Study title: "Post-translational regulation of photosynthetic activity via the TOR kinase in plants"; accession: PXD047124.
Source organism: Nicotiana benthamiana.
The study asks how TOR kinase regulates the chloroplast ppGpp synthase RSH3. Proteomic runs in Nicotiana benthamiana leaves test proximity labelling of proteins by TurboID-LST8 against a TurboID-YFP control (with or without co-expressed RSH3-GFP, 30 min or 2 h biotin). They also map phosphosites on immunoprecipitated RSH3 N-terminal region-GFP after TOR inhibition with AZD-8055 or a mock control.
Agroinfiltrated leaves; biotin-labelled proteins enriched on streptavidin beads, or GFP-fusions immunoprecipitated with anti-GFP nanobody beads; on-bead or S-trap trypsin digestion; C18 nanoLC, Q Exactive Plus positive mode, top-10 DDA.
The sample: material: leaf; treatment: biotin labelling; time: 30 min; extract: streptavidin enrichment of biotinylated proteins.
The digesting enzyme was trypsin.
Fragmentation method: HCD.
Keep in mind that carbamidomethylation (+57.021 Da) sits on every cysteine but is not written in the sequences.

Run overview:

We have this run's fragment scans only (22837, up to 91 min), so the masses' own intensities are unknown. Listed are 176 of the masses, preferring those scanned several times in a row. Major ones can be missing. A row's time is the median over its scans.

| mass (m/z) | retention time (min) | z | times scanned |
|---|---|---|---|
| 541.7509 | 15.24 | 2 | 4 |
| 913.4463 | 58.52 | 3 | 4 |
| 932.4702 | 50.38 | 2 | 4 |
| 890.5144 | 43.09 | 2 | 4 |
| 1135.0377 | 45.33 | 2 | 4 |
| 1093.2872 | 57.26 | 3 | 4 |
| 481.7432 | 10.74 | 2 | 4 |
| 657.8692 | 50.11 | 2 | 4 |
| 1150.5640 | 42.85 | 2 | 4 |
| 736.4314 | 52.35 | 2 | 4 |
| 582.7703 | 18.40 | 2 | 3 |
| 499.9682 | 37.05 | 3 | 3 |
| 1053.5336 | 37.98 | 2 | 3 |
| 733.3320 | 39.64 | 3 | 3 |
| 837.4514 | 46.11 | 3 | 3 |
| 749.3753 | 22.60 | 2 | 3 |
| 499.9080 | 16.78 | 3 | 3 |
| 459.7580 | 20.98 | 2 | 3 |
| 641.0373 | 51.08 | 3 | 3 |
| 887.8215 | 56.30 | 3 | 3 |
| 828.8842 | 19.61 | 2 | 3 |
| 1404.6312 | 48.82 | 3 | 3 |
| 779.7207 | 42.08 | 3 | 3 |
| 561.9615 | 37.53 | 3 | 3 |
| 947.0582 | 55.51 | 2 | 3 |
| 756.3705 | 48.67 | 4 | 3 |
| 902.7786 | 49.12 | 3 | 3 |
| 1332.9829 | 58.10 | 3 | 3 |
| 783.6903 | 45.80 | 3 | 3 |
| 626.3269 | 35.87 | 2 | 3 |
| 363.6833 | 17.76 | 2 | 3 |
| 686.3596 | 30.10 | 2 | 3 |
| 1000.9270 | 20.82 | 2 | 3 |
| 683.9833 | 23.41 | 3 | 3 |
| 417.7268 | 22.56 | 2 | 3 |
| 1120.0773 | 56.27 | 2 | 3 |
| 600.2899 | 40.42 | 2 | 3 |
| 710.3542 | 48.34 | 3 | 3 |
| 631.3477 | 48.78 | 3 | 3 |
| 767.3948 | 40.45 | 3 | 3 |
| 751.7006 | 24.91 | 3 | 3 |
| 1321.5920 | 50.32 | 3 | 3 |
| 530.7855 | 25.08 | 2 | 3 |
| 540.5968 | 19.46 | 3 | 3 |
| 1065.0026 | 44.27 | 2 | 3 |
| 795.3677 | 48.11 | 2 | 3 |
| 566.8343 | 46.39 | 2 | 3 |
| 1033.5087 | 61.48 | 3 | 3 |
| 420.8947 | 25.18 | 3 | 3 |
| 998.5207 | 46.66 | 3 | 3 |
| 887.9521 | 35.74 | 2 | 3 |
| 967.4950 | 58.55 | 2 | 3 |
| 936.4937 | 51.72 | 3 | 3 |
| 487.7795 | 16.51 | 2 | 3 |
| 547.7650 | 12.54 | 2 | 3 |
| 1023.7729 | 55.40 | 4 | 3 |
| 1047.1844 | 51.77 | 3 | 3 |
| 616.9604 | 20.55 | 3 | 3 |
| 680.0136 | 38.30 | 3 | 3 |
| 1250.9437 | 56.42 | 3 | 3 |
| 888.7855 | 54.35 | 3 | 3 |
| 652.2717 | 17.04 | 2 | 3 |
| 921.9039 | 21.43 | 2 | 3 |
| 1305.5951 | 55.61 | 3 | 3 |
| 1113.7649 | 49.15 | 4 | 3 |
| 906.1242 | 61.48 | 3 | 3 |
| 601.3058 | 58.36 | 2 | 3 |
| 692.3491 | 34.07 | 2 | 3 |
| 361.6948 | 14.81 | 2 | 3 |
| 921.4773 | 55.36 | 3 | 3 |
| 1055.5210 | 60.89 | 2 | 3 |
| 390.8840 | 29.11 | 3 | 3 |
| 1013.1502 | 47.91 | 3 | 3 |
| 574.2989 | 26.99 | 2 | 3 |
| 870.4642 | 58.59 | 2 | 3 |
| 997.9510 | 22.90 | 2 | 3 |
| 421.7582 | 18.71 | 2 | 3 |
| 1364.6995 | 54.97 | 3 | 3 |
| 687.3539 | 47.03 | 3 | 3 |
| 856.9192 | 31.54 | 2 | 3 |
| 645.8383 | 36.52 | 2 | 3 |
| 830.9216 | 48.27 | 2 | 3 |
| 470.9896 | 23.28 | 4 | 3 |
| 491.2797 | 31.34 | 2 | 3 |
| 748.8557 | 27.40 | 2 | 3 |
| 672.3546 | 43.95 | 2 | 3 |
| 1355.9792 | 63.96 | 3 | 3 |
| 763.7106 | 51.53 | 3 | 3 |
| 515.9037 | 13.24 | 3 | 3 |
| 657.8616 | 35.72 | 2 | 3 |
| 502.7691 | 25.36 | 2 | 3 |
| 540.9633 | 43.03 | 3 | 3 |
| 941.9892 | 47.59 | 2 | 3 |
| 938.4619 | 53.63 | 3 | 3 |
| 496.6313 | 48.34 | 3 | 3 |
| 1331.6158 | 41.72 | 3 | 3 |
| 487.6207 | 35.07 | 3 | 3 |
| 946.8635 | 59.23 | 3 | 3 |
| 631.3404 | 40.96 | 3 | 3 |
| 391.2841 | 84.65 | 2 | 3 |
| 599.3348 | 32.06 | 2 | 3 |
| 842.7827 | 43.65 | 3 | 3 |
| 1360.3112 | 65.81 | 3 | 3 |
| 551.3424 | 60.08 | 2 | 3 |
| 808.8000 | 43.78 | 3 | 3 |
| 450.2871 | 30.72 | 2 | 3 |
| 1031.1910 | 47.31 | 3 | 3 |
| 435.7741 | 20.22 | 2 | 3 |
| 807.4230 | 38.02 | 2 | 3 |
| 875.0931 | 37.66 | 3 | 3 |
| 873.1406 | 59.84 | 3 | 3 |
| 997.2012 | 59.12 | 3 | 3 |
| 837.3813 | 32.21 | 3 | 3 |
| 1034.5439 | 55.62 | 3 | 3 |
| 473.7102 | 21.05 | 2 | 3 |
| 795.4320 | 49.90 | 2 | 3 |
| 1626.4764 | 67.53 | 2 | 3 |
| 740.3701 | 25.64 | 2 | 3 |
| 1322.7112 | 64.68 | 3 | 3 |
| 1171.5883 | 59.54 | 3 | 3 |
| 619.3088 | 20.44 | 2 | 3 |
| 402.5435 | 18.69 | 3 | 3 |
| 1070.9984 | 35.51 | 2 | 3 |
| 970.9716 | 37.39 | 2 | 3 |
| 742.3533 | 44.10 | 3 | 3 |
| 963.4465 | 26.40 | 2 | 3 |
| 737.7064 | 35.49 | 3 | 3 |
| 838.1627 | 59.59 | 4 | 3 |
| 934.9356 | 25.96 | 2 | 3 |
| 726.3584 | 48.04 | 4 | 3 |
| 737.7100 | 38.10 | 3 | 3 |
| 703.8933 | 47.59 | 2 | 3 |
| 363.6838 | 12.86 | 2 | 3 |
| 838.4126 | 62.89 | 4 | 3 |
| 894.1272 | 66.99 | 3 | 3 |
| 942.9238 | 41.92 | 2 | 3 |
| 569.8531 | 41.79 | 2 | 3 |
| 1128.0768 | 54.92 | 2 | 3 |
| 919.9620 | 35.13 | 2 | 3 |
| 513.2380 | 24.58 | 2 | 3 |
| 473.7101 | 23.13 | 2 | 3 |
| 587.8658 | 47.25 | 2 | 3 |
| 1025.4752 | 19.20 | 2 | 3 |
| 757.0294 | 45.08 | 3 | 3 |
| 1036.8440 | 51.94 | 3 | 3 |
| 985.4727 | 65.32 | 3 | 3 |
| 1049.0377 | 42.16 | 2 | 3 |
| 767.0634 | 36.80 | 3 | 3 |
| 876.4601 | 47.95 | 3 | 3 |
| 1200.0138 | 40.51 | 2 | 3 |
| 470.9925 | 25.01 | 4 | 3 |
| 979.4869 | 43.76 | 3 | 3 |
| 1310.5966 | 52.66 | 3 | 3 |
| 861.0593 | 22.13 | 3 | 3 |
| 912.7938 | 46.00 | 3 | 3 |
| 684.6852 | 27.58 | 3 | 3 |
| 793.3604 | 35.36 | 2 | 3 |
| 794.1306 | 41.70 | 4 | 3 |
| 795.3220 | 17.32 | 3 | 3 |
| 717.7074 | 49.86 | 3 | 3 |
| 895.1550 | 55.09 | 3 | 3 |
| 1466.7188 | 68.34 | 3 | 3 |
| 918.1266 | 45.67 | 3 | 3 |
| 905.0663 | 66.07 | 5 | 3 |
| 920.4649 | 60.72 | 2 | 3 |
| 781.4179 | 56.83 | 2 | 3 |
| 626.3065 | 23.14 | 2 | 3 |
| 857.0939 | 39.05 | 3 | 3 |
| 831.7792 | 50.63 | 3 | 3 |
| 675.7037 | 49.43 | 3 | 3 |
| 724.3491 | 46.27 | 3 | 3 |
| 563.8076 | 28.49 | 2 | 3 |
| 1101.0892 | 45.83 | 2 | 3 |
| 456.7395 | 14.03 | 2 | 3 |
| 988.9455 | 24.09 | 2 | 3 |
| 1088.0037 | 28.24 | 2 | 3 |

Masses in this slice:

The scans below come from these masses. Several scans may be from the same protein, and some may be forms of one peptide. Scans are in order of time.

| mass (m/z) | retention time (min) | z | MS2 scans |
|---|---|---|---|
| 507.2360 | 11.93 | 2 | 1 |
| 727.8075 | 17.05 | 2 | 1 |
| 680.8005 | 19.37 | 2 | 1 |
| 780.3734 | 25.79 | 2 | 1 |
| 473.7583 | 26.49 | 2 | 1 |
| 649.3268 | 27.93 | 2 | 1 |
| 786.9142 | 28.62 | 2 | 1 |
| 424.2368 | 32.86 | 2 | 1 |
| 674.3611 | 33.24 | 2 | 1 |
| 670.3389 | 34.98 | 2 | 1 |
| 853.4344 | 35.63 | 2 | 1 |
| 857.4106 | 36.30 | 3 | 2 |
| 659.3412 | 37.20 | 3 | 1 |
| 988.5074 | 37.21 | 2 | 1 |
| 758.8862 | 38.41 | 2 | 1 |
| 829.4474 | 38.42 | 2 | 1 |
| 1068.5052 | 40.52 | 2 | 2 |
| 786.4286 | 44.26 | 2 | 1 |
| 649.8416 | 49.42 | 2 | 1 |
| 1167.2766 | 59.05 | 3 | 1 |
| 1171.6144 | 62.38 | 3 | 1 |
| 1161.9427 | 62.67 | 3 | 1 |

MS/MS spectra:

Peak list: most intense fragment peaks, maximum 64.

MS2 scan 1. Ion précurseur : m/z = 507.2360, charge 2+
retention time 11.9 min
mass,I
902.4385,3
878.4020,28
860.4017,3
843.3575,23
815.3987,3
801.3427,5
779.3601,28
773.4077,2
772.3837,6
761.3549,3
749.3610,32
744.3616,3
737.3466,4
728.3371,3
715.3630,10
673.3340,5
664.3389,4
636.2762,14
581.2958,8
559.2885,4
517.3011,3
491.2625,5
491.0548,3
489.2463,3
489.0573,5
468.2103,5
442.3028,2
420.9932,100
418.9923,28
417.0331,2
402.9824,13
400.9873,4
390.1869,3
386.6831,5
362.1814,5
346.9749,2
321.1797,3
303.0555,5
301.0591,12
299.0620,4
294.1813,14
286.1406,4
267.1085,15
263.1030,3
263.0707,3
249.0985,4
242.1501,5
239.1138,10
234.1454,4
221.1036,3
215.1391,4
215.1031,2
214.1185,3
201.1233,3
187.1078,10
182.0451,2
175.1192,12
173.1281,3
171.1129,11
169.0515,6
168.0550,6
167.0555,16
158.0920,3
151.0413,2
Peptide candidates:
1. AVDM[Oxidation]LM[Oxidation]SSK, 90%
Matched peaks: 234.1454 = y2, 321.1797 = y3, 468.2103 = y4, 581.2958 = y5, 728.3371 = y6, 843.3575 = y7, 171.1129 = b2, 286.1406 = b3, 517.3011 = y5-CH4SO, 664.3389 = y6-CH4SO, 779.3601 = y7-CH4SO

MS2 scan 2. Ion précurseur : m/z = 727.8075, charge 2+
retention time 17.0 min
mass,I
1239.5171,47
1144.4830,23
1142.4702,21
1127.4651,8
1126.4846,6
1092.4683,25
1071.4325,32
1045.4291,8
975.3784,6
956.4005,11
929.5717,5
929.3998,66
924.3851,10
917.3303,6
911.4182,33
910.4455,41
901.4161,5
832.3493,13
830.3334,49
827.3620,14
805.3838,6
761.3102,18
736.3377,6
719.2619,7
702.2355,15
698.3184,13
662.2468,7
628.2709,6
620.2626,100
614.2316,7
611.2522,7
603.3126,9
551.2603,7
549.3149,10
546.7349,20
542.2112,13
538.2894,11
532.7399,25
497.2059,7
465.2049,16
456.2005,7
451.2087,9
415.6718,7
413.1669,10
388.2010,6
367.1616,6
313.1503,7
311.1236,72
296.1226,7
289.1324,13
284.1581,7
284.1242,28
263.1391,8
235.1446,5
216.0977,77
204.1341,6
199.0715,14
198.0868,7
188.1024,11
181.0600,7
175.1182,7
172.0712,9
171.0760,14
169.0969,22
Peptide candidates:
1. TNPADEECKVYE, 99%
Matched peaks: 311.1236 = y2, 538.2894 = y4, 698.3184 = y5, 827.3620 = y6, 956.4005 = y7, 1071.4325 = y8, 1142.4702 = y9, 1239.5171 = y10, 620.2626 = y10^2+, 216.0977 = b2, 313.1503 = b3, 917.3303 = b8, 1045.4291 = b9, 1144.4830 = b10, 611.2522 = y10-H2O^2+, 198.0868 = b2-H2O, 199.0715 = b2-NH3, 296.1226 = b3-NH3, 367.1616 = b4-NH3, 1126.4846 = b10-H2O, 1127.4651 = b10-NH3, 188.1024 = a2, 169.0969 = int(PA), 235.1446 = int(VY-CO), 263.1391 = int(VY), 284.1242 = int(PAD), 289.1324 = int(CK), 388.2010 = int(CKV), 413.1669 = int(PADE), 542.2112 = int(PADEE), 551.2603 = int(CKVY), 702.2355 = int(PADEEC)

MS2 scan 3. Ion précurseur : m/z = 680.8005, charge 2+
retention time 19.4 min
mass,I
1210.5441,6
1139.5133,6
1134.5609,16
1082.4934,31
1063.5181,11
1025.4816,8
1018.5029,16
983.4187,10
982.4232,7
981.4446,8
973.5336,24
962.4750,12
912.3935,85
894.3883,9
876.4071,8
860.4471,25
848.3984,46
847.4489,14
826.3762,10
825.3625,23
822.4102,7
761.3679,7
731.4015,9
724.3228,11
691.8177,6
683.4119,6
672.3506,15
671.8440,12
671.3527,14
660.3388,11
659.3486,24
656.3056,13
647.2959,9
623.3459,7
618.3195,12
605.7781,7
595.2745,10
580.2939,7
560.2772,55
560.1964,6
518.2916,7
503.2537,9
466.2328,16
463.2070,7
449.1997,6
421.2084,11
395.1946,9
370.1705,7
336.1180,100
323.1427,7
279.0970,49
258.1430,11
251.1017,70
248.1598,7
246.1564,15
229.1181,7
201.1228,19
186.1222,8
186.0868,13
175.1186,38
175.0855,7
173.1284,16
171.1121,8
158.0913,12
Peptide candidates:
1. DYGISTEEAM[Oxidation]TK, 99%
Matched peaks: 248.1598 = y2, 395.1946 = y3, 466.2328 = y4, 595.2745 = y5, 724.3228 = y6, 825.3625 = y7, 912.3935 = y8, 1025.4816 = y9, 1082.4934 = y10, 279.0970 = b2, 336.1180 = b3, 449.1997 = b4, 761.3679 = y7-CH4SO, 848.3984 = y8-CH4SO, 894.3883 = y8-H2O, 1018.5029 = y10-CH4SO, 251.1017 = a2, 421.2084 = a4, 171.1121 = int(GI), 173.1284 = int(IS-CO), 201.1228 = int(IS), 258.1430 = int(GIS)

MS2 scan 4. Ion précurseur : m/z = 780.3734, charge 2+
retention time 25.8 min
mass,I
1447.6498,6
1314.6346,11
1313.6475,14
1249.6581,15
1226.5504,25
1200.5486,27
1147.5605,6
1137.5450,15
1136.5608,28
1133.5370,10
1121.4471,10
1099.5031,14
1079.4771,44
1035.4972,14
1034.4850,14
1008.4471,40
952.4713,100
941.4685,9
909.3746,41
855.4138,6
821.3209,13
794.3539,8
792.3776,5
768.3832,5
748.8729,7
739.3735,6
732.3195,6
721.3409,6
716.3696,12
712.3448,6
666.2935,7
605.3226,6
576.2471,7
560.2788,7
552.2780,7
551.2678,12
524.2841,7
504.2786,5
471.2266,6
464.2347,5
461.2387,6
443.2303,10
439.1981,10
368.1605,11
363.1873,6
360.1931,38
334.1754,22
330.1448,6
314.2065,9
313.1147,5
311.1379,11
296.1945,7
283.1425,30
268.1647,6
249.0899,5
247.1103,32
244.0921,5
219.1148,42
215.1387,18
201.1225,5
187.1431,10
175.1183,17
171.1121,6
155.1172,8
Peptide candidates:
1. M[Oxidation]VLTM[Oxidation]PSYTSLER, 99%
Matched peaks: 175.1183 = y1, 504.2786 = y4, 605.3226 = y5, 768.3832 = y6, 855.4138 = y7, 952.4713 = y8, 1099.5031 = y9, 1200.5486 = y10, 1313.6475 = y11, 247.1103 = b2, 360.1931 = b3, 461.2387 = b4, 1136.5608 = y10-CH4SO, 296.1945 = b3-CH4SO, 443.2303 = b4-H2O, 219.1148 = a2, 314.2065 = int(VLT)

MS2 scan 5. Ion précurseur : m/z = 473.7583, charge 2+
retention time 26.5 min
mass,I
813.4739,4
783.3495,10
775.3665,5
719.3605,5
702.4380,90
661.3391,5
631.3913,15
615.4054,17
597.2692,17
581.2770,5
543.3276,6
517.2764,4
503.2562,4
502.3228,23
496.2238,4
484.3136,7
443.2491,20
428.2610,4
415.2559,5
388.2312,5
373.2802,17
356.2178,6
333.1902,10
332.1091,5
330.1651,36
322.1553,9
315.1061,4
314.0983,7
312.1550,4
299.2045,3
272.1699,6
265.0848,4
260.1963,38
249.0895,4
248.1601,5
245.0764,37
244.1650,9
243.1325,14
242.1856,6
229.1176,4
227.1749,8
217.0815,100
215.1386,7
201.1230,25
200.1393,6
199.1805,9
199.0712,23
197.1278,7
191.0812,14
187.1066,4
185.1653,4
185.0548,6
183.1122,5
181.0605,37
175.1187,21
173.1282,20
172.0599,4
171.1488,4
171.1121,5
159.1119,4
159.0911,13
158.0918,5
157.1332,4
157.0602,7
Peptide candidates:
1. DESLEILK, 99%
Matched peaks: 260.1963 = y2, 373.2802 = y3, 502.3228 = y4, 615.4054 = y5, 702.4380 = y6, 245.0764 = b2, 332.1091 = b3, 242.1856 = y2-H2O, 484.3136 = y4-H2O, 299.2045 = y5-H2O^2+, 813.4739 = y7-H2O, 314.0983 = b3-H2O, 217.0815 = a2, 173.1282 = int(SL-CO), 183.1122 = int(SL-H2O), 199.1805 = int(IL-CO), 201.1230 = int(SL), 215.1386 = int(LE-CO), 227.1749 = int(IL), 243.1325 = int(LE), 312.1550 = int(ESL-H2O), 330.1651 = int(ESL), 356.2178 = int(LEI), 443.2491 = int(SLEI)

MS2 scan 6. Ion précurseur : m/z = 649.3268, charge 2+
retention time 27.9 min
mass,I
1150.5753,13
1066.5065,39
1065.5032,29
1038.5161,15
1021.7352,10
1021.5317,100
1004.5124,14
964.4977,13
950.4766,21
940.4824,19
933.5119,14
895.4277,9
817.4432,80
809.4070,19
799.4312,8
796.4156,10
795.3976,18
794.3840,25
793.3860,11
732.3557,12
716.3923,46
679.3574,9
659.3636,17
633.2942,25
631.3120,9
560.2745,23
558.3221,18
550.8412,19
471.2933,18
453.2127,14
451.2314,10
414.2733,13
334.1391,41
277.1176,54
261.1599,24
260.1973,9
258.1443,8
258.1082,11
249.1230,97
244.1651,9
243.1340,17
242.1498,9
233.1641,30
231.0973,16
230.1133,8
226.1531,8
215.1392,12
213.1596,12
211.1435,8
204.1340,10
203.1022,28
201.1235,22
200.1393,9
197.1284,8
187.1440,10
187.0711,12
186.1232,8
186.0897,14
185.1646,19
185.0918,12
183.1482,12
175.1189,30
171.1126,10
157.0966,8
Peptide candidates:
1. FEGFTGTSGPLGK, 99%
Matched peaks: 204.1340 = y2, 414.2733 = y4, 471.2933 = y5, 558.3221 = y6, 659.3636 = y7, 716.3923 = y8, 817.4432 = y9, 964.4977 = y10, 1021.5317 = y11, 1150.5753 = y12, 277.1176 = b2, 334.1391 = b3, 186.1232 = y2-H2O, 799.4312 = y9-H2O, 1004.5124 = y11-NH3, 249.1230 = a2, 171.1126 = int(LG), 183.1482 = int(PL-CO), 187.0711 = int(EG), 211.1435 = int(PL)

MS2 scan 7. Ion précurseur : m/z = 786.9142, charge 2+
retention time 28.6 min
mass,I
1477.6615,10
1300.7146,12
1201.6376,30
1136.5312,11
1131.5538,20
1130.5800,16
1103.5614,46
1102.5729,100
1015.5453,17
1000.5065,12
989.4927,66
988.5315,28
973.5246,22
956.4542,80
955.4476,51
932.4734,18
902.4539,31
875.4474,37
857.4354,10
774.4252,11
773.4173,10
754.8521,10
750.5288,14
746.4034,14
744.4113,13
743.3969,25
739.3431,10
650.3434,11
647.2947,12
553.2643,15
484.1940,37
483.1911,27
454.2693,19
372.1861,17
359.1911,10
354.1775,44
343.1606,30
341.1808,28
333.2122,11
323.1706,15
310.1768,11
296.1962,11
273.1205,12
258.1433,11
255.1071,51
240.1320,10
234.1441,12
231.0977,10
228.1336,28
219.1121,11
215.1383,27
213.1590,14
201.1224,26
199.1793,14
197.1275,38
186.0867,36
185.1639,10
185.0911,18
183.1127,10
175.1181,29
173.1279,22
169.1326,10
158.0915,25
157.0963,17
Peptide candidates:
1. NASVVNLEDANLVSK, 99%
Matched peaks: 234.1441 = y2, 333.2122 = y3, 746.4034 = y7, 875.4474 = y8, 988.5315 = y9, 1102.5729 = y10, 1201.6376 = y11, 1300.7146 = y12, 186.0867 = b2, 273.1205 = b3, 372.1861 = b4, 857.4354 = y8-H2O, 255.1071 = b3-H2O, 354.1775 = b4-H2O, 158.0915 = a2, 240.1320 = int(ASV-H2O), 258.1433 = int(ASV)

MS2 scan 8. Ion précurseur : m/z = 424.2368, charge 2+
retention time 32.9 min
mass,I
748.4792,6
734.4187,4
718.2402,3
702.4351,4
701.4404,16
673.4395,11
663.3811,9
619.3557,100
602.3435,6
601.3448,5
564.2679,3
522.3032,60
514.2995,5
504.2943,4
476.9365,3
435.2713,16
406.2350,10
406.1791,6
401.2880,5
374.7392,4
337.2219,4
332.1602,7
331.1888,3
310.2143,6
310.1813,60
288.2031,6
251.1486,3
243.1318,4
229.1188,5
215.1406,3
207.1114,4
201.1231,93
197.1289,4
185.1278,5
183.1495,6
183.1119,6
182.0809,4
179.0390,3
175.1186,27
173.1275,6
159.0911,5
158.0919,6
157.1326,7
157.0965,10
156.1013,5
Peptide candidates:
1. DLPSFLR, 90%
2. DLPSFIR, 5%
I/L variants: identical fragment masses.
Matched peaks under the best match: 175.1186 = y1, 288.2031 = y2, 435.2713 = y3, 522.3032 = y4, 619.3557 = y5, 310.1813 = y5^2+, 229.1188 = b2, 158.0919 = y1-NH3, 504.2943 = y4-H2O, 601.3448 = y5-H2O, 201.1231 = a2, 332.1602 = int(PSF)

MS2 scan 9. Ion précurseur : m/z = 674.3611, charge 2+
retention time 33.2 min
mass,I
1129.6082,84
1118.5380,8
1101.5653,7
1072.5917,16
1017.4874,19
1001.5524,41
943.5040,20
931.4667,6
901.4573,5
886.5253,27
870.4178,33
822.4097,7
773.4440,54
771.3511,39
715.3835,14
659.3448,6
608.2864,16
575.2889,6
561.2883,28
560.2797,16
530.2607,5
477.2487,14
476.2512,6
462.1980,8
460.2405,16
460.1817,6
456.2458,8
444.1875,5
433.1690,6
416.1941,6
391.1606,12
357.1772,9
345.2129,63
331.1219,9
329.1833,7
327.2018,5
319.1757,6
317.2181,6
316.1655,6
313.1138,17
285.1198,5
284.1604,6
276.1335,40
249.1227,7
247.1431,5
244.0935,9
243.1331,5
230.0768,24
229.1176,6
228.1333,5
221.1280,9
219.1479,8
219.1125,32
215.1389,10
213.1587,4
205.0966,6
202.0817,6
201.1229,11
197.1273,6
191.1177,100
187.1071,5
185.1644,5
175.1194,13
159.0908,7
Peptide candidates:
1. AFGADLVLTDPTK, 75%
2. AFGADLVITDPTK, 20%
I/L variants: identical fragment masses.
Matched peaks under the best match: 345.2129 = y3, 460.2405 = y4, 561.2883 = y5, 773.4440 = y7, 886.5253 = y8, 1001.5524 = y9, 1072.5917 = y10, 1129.6082 = y11, 219.1125 = b2, 276.1335 = b3, 462.1980 = b5, 575.2889 = b6, 327.2018 = y3-H2O, 444.1875 = b5-H2O, 191.1177 = a2, 185.1644 = int(LV-CO), 197.1273 = int(LT-H2O), 201.1229 = int(DL-CO), 205.0966 = int(FG), 213.1587 = int(LV), 215.1389 = int(LT), 229.1176 = int(DL), 244.0935 = int(GAD), 357.1772 = int(GADL), 391.1606 = int(FGAD)
Probable second peptide in the scan: DNTFVYMCGLK (2+, m/z 674.31): 230.0768 = b2, 317.2181 = y3, 477.2487 = y4, 608.2864 = y5, 771.3511 = y6, 870.4178 = y7, 1017.4874 = y8, 1118.5380 = y9

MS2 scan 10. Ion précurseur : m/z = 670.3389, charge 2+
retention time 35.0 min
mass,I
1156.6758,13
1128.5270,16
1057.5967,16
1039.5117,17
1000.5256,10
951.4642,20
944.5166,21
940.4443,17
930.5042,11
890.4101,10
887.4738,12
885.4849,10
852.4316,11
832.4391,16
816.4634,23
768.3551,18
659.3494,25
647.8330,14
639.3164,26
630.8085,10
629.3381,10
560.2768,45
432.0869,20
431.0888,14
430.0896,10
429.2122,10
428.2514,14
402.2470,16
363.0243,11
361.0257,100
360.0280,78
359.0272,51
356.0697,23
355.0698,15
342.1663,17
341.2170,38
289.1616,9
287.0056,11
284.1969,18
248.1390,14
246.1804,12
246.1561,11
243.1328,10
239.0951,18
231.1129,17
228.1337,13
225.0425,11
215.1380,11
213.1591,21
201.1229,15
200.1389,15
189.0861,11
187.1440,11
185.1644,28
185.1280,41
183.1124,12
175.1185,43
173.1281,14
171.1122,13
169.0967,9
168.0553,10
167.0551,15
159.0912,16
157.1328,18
Peptide candidates:
1. QFLGM[Oxidation]SDLWVK, 60%
2. other, 40%
Matched peaks: 246.1804 = y2, 951.4642 = y8, 429.2122 = b4-NH3, 890.4101 = b8-H2O, 248.1390 = a2, 159.0912 = immonium W

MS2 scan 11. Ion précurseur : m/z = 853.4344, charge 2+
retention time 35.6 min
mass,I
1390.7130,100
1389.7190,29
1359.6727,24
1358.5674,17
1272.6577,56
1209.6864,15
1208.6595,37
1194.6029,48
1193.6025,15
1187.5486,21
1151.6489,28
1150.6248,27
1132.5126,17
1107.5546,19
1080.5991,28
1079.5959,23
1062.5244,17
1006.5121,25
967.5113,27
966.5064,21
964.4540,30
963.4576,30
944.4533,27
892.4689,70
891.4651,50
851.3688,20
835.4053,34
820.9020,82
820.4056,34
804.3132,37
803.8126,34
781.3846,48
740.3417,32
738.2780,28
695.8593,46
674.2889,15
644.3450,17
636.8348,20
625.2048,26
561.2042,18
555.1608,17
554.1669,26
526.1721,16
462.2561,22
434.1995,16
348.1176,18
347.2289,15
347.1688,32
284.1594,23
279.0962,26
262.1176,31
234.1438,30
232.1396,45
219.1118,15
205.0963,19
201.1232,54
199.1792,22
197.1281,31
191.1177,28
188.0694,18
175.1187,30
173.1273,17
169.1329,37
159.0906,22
Peptide candidates:
1. AFQSPLVQLM[Oxidation]VEN[Deamidated]GR, 95%
Matched peaks: 175.1187 = y1, 232.1396 = y2, 835.4053 = y7, 963.4576 = y8, 1062.5244 = y9, 1272.6577 = y11, 636.8348 = y11^2+, 219.1118 = b2, 347.1688 = b3, 434.1995 = b4, 644.3450 = b6, 1359.6727 = b12, 1208.6595 = y11-CH4SO, 967.5113 = b9-NH3, 191.1177 = a2, 964.4540 = y8 isotope

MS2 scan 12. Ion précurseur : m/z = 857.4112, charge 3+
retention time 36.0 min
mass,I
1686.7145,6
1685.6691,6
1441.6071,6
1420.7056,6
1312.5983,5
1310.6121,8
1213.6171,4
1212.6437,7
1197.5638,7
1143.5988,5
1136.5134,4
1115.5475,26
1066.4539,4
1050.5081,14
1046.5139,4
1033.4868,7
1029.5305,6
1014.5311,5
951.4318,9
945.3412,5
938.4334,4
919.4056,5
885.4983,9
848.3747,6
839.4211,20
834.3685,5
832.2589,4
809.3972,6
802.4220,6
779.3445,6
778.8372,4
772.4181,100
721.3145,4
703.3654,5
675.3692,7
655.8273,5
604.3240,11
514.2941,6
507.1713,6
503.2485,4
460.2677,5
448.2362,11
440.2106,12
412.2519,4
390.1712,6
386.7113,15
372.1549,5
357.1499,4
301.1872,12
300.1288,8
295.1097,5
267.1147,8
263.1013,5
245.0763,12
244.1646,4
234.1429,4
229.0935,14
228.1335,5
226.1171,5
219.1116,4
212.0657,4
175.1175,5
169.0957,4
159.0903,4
Peptide candidates:
1. NNAGFPHNVVFDEDEIPAGVDVSK, 99%
Matched peaks: 234.1429 = y2, 448.2362 = y4, 604.3240 = y6, 675.3692 = y7, 772.4181 = y8, 386.7113 = y8^2+, 885.4983 = y9, 1014.5311 = y10, 229.0935 = b2, 300.1288 = b3, 357.1499 = b4, 951.4318 = b9, 1050.5081 = b10, 1197.5638 = b11, 1312.5983 = b12, 721.3145 = b13^2+, 778.8372 = b14^2+, 212.0657 = b2-NH3, 834.3685 = b8-H2O, 1033.4868 = b10-NH3, 169.0957 = int(PA), 226.1171 = int(PAG), 228.1335 = int(AGV), 245.0763 = int(DE), 263.1013 = int(FD), 440.2106 = int(PAGVD), 507.1713 = int(FDED), 779.3445 = b14^2+ isotope

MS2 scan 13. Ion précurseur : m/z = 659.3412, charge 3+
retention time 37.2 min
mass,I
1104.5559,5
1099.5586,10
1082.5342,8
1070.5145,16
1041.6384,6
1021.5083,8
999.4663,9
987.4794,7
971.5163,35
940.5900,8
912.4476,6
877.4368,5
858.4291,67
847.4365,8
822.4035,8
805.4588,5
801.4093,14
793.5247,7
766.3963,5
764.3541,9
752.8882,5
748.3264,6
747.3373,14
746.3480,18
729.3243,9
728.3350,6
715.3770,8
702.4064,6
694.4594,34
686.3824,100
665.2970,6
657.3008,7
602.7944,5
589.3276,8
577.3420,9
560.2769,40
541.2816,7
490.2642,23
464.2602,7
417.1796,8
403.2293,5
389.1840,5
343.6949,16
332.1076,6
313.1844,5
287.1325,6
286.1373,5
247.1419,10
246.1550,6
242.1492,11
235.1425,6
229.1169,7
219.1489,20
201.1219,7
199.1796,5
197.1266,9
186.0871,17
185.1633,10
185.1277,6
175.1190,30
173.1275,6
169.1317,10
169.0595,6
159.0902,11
Peptide candidates:
1. ANTTFASAIQIGDPVSIDR, 99%
Matched peaks: 175.1190 = y1, 403.2293 = y3, 490.2642 = y4, 589.3276 = y5, 686.3824 = y6, 343.6949 = y6^2+, 801.4093 = y7, 858.4291 = y8, 971.5163 = y9, 1099.5586 = y10, 186.0871 = b2, 287.1325 = b3, 764.3541 = b8, 877.4368 = b9, 1082.5342 = y10-NH3, 541.2816 = y10-H2O^2+, 169.0595 = b2-NH3, 746.3480 = b8-H2O, 747.3373 = b8-NH3, 987.4794 = b10-H2O, 169.1317 = int(PV-CO), 173.1275 = int(SI-CO), 185.1277 = int(AI), 197.1266 = int(PV), 201.1219 = int(SI), 229.1169 = int(ID), 242.1492 = int(IQ), 286.1373 = int(IGD), 313.1844 = int(AIQ)

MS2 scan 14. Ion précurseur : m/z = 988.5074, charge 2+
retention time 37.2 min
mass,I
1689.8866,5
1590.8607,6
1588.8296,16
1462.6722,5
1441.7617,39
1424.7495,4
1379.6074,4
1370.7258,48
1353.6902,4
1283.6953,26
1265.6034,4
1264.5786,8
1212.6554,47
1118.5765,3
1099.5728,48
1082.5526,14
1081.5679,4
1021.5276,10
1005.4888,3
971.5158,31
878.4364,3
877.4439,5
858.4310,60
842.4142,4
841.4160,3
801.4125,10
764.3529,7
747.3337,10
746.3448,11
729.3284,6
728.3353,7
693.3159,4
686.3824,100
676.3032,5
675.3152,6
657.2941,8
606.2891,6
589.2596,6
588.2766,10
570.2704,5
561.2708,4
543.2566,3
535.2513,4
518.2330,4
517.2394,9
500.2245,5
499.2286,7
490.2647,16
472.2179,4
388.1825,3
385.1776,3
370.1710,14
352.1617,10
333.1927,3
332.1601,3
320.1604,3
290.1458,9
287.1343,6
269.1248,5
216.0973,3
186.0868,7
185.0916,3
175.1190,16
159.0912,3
Same neutral mass as scan 13, at another charge and at about the same time. Recurring here: scan 13's b9, y1, y4, y6, y7, y8, y9 and y10.
Peptide candidates:
1. ANTTFASAIQIGDPVSIDR, 99%
Matched peaks: 175.1190 = y1, 290.1458 = y2, 490.2647 = y4, 686.3824 = y6, 801.4125 = y7, 858.4310 = y8, 971.5158 = y9, 1099.5728 = y10, 1212.6554 = y11, 1283.6953 = y12, 1370.7258 = y13, 1441.7617 = y14, 1588.8296 = y15, 1689.8866 = y16, 186.0868 = b2, 287.1343 = b3, 388.1825 = b4, 535.2513 = b5, 606.2891 = b6, 693.3159 = b7, 764.3529 = b8, 877.4439 = b9, 1118.5765 = b11, 1081.5679 = y10-H2O, 1082.5526 = y10-NH3, 1353.6902 = y13-NH3, 1424.7495 = y14-NH3, 269.1248 = b3-H2O, 370.1710 = b4-H2O, 517.2394 = b5-H2O, 588.2766 = b6-H2O, 589.2596 = b6-NH3, 675.3152 = b7-H2O, 746.3448 = b8-H2O, 747.3337 = b8-NH3, 216.0973 = int(NT), 320.1604 = int(TFA)

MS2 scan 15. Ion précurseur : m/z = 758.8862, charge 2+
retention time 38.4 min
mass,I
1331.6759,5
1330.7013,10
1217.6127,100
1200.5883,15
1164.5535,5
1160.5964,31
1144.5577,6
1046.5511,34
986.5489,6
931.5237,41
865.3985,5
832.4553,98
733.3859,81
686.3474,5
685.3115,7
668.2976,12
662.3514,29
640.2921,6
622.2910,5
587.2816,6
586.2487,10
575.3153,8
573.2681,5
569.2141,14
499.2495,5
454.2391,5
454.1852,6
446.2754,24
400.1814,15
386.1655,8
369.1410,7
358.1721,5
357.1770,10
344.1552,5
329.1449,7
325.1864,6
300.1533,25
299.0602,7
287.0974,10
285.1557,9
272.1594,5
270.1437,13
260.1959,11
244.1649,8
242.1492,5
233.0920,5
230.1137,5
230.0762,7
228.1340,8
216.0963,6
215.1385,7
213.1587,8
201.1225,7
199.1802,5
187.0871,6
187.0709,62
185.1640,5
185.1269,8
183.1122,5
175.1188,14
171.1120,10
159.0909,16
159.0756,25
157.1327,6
Peptide candidates:
1. DALGNDVVASEWLK, 75%
2. other, 25%
Matched peaks: 260.1959 = y2, 446.2754 = y3, 575.3153 = y4, 662.3514 = y5, 733.3859 = y6, 832.4553 = y7, 931.5237 = y8, 1046.5511 = y9, 1160.5964 = y10, 1217.6127 = y11, 1330.7013 = y12, 187.0709 = b2, 300.1533 = b3, 357.1770 = b4, 586.2487 = b6, 685.3115 = b7, 1200.5883 = y11-NH3, 569.2141 = b6-NH3, 159.0756 = a2, 272.1594 = a3, 157.1327 = int(AL-CO), 171.1120 = int(LG), 185.1269 = int(AL), 230.0762 = int(ND), 242.1492 = int(ALG), 285.1557 = int(LGN), 287.0974 = int(GND), 329.1449 = int(NDV), 386.1655 = int(GNDV), 400.1814 = int(LGND), 159.0909 = immonium W

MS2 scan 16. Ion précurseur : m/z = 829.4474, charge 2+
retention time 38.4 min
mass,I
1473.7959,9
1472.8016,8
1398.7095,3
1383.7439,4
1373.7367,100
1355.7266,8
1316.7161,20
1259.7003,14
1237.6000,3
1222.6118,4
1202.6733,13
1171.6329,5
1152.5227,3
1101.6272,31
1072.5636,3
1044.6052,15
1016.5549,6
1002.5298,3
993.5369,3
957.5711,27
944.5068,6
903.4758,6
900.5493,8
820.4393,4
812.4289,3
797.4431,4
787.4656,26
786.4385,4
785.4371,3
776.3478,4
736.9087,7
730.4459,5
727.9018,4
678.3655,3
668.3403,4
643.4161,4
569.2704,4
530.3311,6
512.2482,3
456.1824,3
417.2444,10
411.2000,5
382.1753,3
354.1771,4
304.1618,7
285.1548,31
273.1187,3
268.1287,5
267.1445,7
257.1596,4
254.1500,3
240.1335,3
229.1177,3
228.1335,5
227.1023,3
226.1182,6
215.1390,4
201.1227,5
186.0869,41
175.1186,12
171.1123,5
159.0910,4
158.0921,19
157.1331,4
Peptide candidates:
1. NAVGGGTGSGLGSLLLER, 99%
Matched peaks: 175.1186 = y1, 304.1618 = y2, 417.2444 = y3, 530.3311 = y4, 643.4161 = y5, 730.4459 = y6, 787.4656 = y7, 900.5493 = y8, 957.5711 = y9, 1044.6052 = y10, 1101.6272 = y11, 1202.6733 = y12, 1259.7003 = y13, 1316.7161 = y14, 1373.7367 = y15, 1472.8016 = y16, 736.9087 = y16^2+, 186.0869 = b2, 285.1548 = b3, 1355.7266 = y15-H2O, 678.3655 = y15-H2O^2+, 727.9018 = y16-H2O^2+, 267.1445 = b3-H2O, 268.1287 = b3-NH3, 382.1753 = b5-NH3, 158.0921 = a2, 257.1596 = a3, 820.4393 = precursor-H2O^2+, 171.1123 = int(AV), 201.1227 = int(SL), 228.1335 = int(AVG), 273.1187 = int(GGGT), 1473.7959 = y16 isotope

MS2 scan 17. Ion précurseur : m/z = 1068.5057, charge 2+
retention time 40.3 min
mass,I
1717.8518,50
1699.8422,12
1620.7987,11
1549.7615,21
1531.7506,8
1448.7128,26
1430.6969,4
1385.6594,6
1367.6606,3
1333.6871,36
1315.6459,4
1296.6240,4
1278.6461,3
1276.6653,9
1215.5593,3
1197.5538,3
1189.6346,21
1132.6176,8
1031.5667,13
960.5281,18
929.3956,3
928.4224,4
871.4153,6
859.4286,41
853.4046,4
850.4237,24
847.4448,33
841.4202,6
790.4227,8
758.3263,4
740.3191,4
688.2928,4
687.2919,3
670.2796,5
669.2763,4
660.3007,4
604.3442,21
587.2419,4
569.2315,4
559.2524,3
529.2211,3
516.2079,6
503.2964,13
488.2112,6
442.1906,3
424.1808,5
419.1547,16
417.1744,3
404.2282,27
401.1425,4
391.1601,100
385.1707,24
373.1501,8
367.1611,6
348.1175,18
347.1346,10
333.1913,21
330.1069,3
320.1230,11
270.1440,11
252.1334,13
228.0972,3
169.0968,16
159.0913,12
Peptide candidates: unidentified

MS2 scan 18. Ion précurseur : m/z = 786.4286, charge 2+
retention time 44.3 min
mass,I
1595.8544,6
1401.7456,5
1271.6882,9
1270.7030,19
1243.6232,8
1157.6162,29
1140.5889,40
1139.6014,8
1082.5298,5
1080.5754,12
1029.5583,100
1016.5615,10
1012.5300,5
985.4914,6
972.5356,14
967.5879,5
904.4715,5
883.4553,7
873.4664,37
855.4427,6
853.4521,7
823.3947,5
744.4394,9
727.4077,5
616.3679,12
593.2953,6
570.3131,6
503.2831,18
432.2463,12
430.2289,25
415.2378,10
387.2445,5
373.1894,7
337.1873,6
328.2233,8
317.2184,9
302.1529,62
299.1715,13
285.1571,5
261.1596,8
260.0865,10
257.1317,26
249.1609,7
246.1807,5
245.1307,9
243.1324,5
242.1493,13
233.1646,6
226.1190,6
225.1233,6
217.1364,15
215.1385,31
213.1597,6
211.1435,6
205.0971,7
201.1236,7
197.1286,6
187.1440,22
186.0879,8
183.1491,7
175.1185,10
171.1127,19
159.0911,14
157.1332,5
Peptide candidates:
1. GLMLQGVEQLADAVK, 99%
Matched peaks: 246.1807 = y2, 317.2184 = y3, 432.2463 = y4, 503.2831 = y5, 616.3679 = y6, 873.4664 = y8, 972.5356 = y9, 1029.5583 = y10, 1157.6162 = y11, 1270.7030 = y12, 1401.7456 = y13, 171.1127 = b2, 302.1529 = b3, 415.2378 = b4, 727.4077 = y7-NH3, 1012.5300 = y10-NH3, 1139.6014 = y11-H2O, 570.3131 = y11-H2O^2+, 387.2445 = a4, 186.0879 = int(QG), 217.1364 = int(LM-CO), 242.1493 = int(LQ), 245.1307 = int(LM), 285.1571 = int(QGV), 299.1715 = int(LQG), 373.1894 = int(MLQ)

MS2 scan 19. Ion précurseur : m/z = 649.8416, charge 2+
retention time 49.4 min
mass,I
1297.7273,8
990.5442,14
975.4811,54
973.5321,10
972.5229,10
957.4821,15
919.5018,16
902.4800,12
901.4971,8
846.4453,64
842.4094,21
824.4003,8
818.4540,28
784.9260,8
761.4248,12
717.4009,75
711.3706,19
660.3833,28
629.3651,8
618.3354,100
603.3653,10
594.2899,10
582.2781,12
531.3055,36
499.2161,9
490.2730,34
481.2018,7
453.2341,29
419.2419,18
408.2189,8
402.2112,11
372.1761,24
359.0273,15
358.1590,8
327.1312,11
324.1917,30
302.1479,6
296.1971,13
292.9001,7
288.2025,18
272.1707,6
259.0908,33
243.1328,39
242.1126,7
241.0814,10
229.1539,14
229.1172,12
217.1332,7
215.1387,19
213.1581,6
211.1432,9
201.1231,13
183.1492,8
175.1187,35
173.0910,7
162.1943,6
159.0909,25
Peptide candidates:
1. [Gln->pyro-Glu]-QVIEEVSGWLR, 99%
Matched peaks: 175.1187 = y1, 288.2025 = y2, 531.3055 = y4, 618.3354 = y5, 717.4009 = y6, 846.4453 = y7, 975.4811 = y8, 324.1917 = b3, 453.2341 = b4, 582.2781 = b5, 957.4821 = y8-H2O, 296.1971 = a3, 201.1231 = int(EV-CO), 213.1581 = int(VI), 215.1387 = int(IE-CO), 229.1172 = int(EV), 241.0814 = int(EE-H2O), 243.1328 = int(IE), 259.0908 = int(EE), 358.1590 = int(EEV), 372.1761 = int(IEE), 159.0909 = immonium W

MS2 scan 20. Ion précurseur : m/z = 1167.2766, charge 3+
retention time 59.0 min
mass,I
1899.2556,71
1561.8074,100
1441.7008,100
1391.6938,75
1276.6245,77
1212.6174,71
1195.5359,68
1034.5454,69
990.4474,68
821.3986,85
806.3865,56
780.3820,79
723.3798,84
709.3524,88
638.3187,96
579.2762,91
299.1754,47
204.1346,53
Peptide candidates:
1. ANLQDLAALTGGQVITEELGLNLENVELDM[Oxidation]LGK via the M+2 peak, 55%
2. other, 45%
Matched peaks: 204.1346 = y2, 579.2762 = y5, 821.3986 = y7, 1276.6245 = y11, 299.1754 = b3, 638.3187 = b6-NH3, 709.3524 = b7-NH3, 780.3820 = b8-NH3

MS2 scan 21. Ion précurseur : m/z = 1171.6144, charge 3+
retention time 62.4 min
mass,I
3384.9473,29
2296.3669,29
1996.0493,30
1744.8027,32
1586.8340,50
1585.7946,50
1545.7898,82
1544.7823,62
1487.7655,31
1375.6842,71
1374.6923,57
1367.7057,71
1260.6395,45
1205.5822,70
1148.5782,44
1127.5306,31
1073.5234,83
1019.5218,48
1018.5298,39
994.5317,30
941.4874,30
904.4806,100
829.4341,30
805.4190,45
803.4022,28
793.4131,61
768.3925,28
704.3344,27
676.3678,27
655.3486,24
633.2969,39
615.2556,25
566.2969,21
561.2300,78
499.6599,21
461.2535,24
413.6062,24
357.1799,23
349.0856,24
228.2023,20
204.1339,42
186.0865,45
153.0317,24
Peptide candidates:
1. ANLQDLATLTGGQVITEELGLNLENVELDMLGK via the M+1 peak, 90%
Matched peaks: 204.1339 = y2, 676.3678 = y6, 805.4190 = y7, 904.4806 = y8, 1018.5298 = y9, 1260.6395 = y11, 1374.6923 = y12, 1487.7655 = y13, 1544.7823 = y14, 829.4341 = y15^2+, 186.0865 = b2, 655.3486 = b6, 1375.6842 = y12 isotope, 1545.7898 = y14 isotope

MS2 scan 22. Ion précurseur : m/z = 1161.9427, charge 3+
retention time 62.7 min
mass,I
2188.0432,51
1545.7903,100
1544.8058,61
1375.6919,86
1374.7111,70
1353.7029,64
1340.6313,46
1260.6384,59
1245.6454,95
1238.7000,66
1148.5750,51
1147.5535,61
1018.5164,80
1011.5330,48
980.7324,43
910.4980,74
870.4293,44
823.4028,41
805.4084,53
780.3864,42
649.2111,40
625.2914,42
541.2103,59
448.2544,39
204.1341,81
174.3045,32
Peptide candidates:
1. ANLQDLAALTGGQVITEELGLNLENVELDMLGK via the M+2 peak, 60%
2. ANLQDLAALTGGQVITEELGLN[Deamidated]LENVELDMLGK via the M+1 peak, 20%
3. other, 20%
Either deamidation, or the instrument picked a heavier isotope.
Matched peaks under the best match: 204.1341 = y2, 448.2544 = y4, 805.4084 = y7, 1018.5164 = y9, 1147.5535 = y10, 1260.6384 = y11, 1374.7111 = y12, 1544.8058 = y14, 910.4980 = b9, 1011.5330 = b10, 780.3864 = b8-NH3

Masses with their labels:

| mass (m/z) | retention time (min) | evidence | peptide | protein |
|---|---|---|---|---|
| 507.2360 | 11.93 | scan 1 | AVDM[Oxidation]LM[Oxidation]SSK | Peroxisomal fatty acid beta-oxidation multifunctional protein AIM1-like (A0A1U7XCC7) |
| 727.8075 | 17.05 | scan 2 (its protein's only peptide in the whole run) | TNPADEECKVYE | Glyceraldehyde-3-phosphate dehydrogenase (A0A1U7XHA4) (rests on one peptide) |
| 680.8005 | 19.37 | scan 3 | DYGISTEEAM[Oxidation]TK | 5-epiaristolochene synthase (A0A1U7WBF8) |
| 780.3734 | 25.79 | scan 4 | M[Oxidation]VLTM[Oxidation]PSYTSLER | Cysteine synthase (A0A1U7YEK3) |
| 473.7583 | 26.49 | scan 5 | DESLEILK | Peroxisomal fatty acid beta-oxidation multifunctional protein AIM1-like (A0A1U7XCC7) |
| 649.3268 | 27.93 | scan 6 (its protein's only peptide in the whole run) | FEGFTGTSGPLGK | Uncharacterized protein LOC107769043 (A0A1S3XVH9) (rests on one peptide) |
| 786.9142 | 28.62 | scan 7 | NASVVNLEDANLVSK | Proteasome-associated protein ECM29 homolog isoform X1 (A0A1U7YIE1) |
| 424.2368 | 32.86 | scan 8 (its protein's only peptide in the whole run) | DLPSFLR | Glycosyltransferase (A0A1U7WM64) (rests on one peptide) |
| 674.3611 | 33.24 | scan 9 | AFGADLVLTDPTK (I or L uncertain) | Cysteine synthase (A0A1U7YEK3) |
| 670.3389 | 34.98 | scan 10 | QFLGM[Oxidation]SDLWVK (uncertain) | threonine synthase (A0A1U7X2P5), if the peptide is right |
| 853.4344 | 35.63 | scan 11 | AFQSPLVQLM[Oxidation]VEN[Deamidated]GR | Peroxisomal fatty acid beta-oxidation multifunctional protein AIM1-like (A0A1U7XCC7) |
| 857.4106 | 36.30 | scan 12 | NNAGFPHNVVFDEDEIPAGVDVSK | Plastocyanin (A0A1U7WRS3) |
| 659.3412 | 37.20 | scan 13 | ANTTFASAIQIGDPVSIDR | threonine synthase (A0A1U7X2P5) |
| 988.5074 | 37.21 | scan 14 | ANTTFASAIQIGDPVSIDR | threonine synthase (A0A1U7X2P5) |
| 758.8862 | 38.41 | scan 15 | DALGNDVVASEWLK (uncertain) | - |
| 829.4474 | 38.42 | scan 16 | NAVGGGTGSGLGSLLLER | TUA6 |
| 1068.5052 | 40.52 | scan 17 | no label | - |
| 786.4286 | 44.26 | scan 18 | GLMLQGVEQLADAVK | Chaperonin CPN60-2, mitochondrial-like (A0A1U7V0A8) |
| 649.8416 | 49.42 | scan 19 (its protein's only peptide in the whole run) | [Gln->pyro-Glu]-QVIEEVSGWLR | Probable carboxylesterase 15 (A0A1U7YGP6) (rests on one peptide) |
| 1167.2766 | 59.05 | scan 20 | ANLQDLAALTGGQVITEELGLNLENVELDM[Oxidation]LGK via the M+2 peak (uncertain) | Chaperonin CPN60-2, mitochondrial-like (A0A1U7V0A8), if the peptide is right |
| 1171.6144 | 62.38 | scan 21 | ANLQDLATLTGGQVITEELGLNLENVELDMLGK via the M+1 peak | a variant or close relative of Chaperonin CPN60-2, mitochondrial-like (A0A1U7V0A8) |
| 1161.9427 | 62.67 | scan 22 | ANLQDLAALTGGQVITEELGLNLENVELDMLGK via the M+2 peak (uncertain) | Chaperonin CPN60-2, mitochondrial-like (A0A1U7V0A8) |

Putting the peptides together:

- Scans 1, 5 and 11: 3 peptides of Peroxisomal fatty acid beta-oxidation multifunctional protein AIM1-like (LOC104235287, A0A1U7XCC7, Nicotiana sylvestris). These scans cover residues 160-168, 222-229 and 554-568 of its 710 residues.
- Scans 4 and 9: 2 peptides of Cysteine synthase (LOC104243686, A0A1U7YEK3, Nicotiana sylvestris). These scans cover residues 131-143 and 149-161 of its 362 residues.
- Scans 18, 21 and 22: 3 peptides of Chaperonin CPN60-2, mitochondrial-like (LOC104211120, A0A1U7V0A8, Nicotiana sylvestris) or of its close relatives. Scan 20 may belong here too.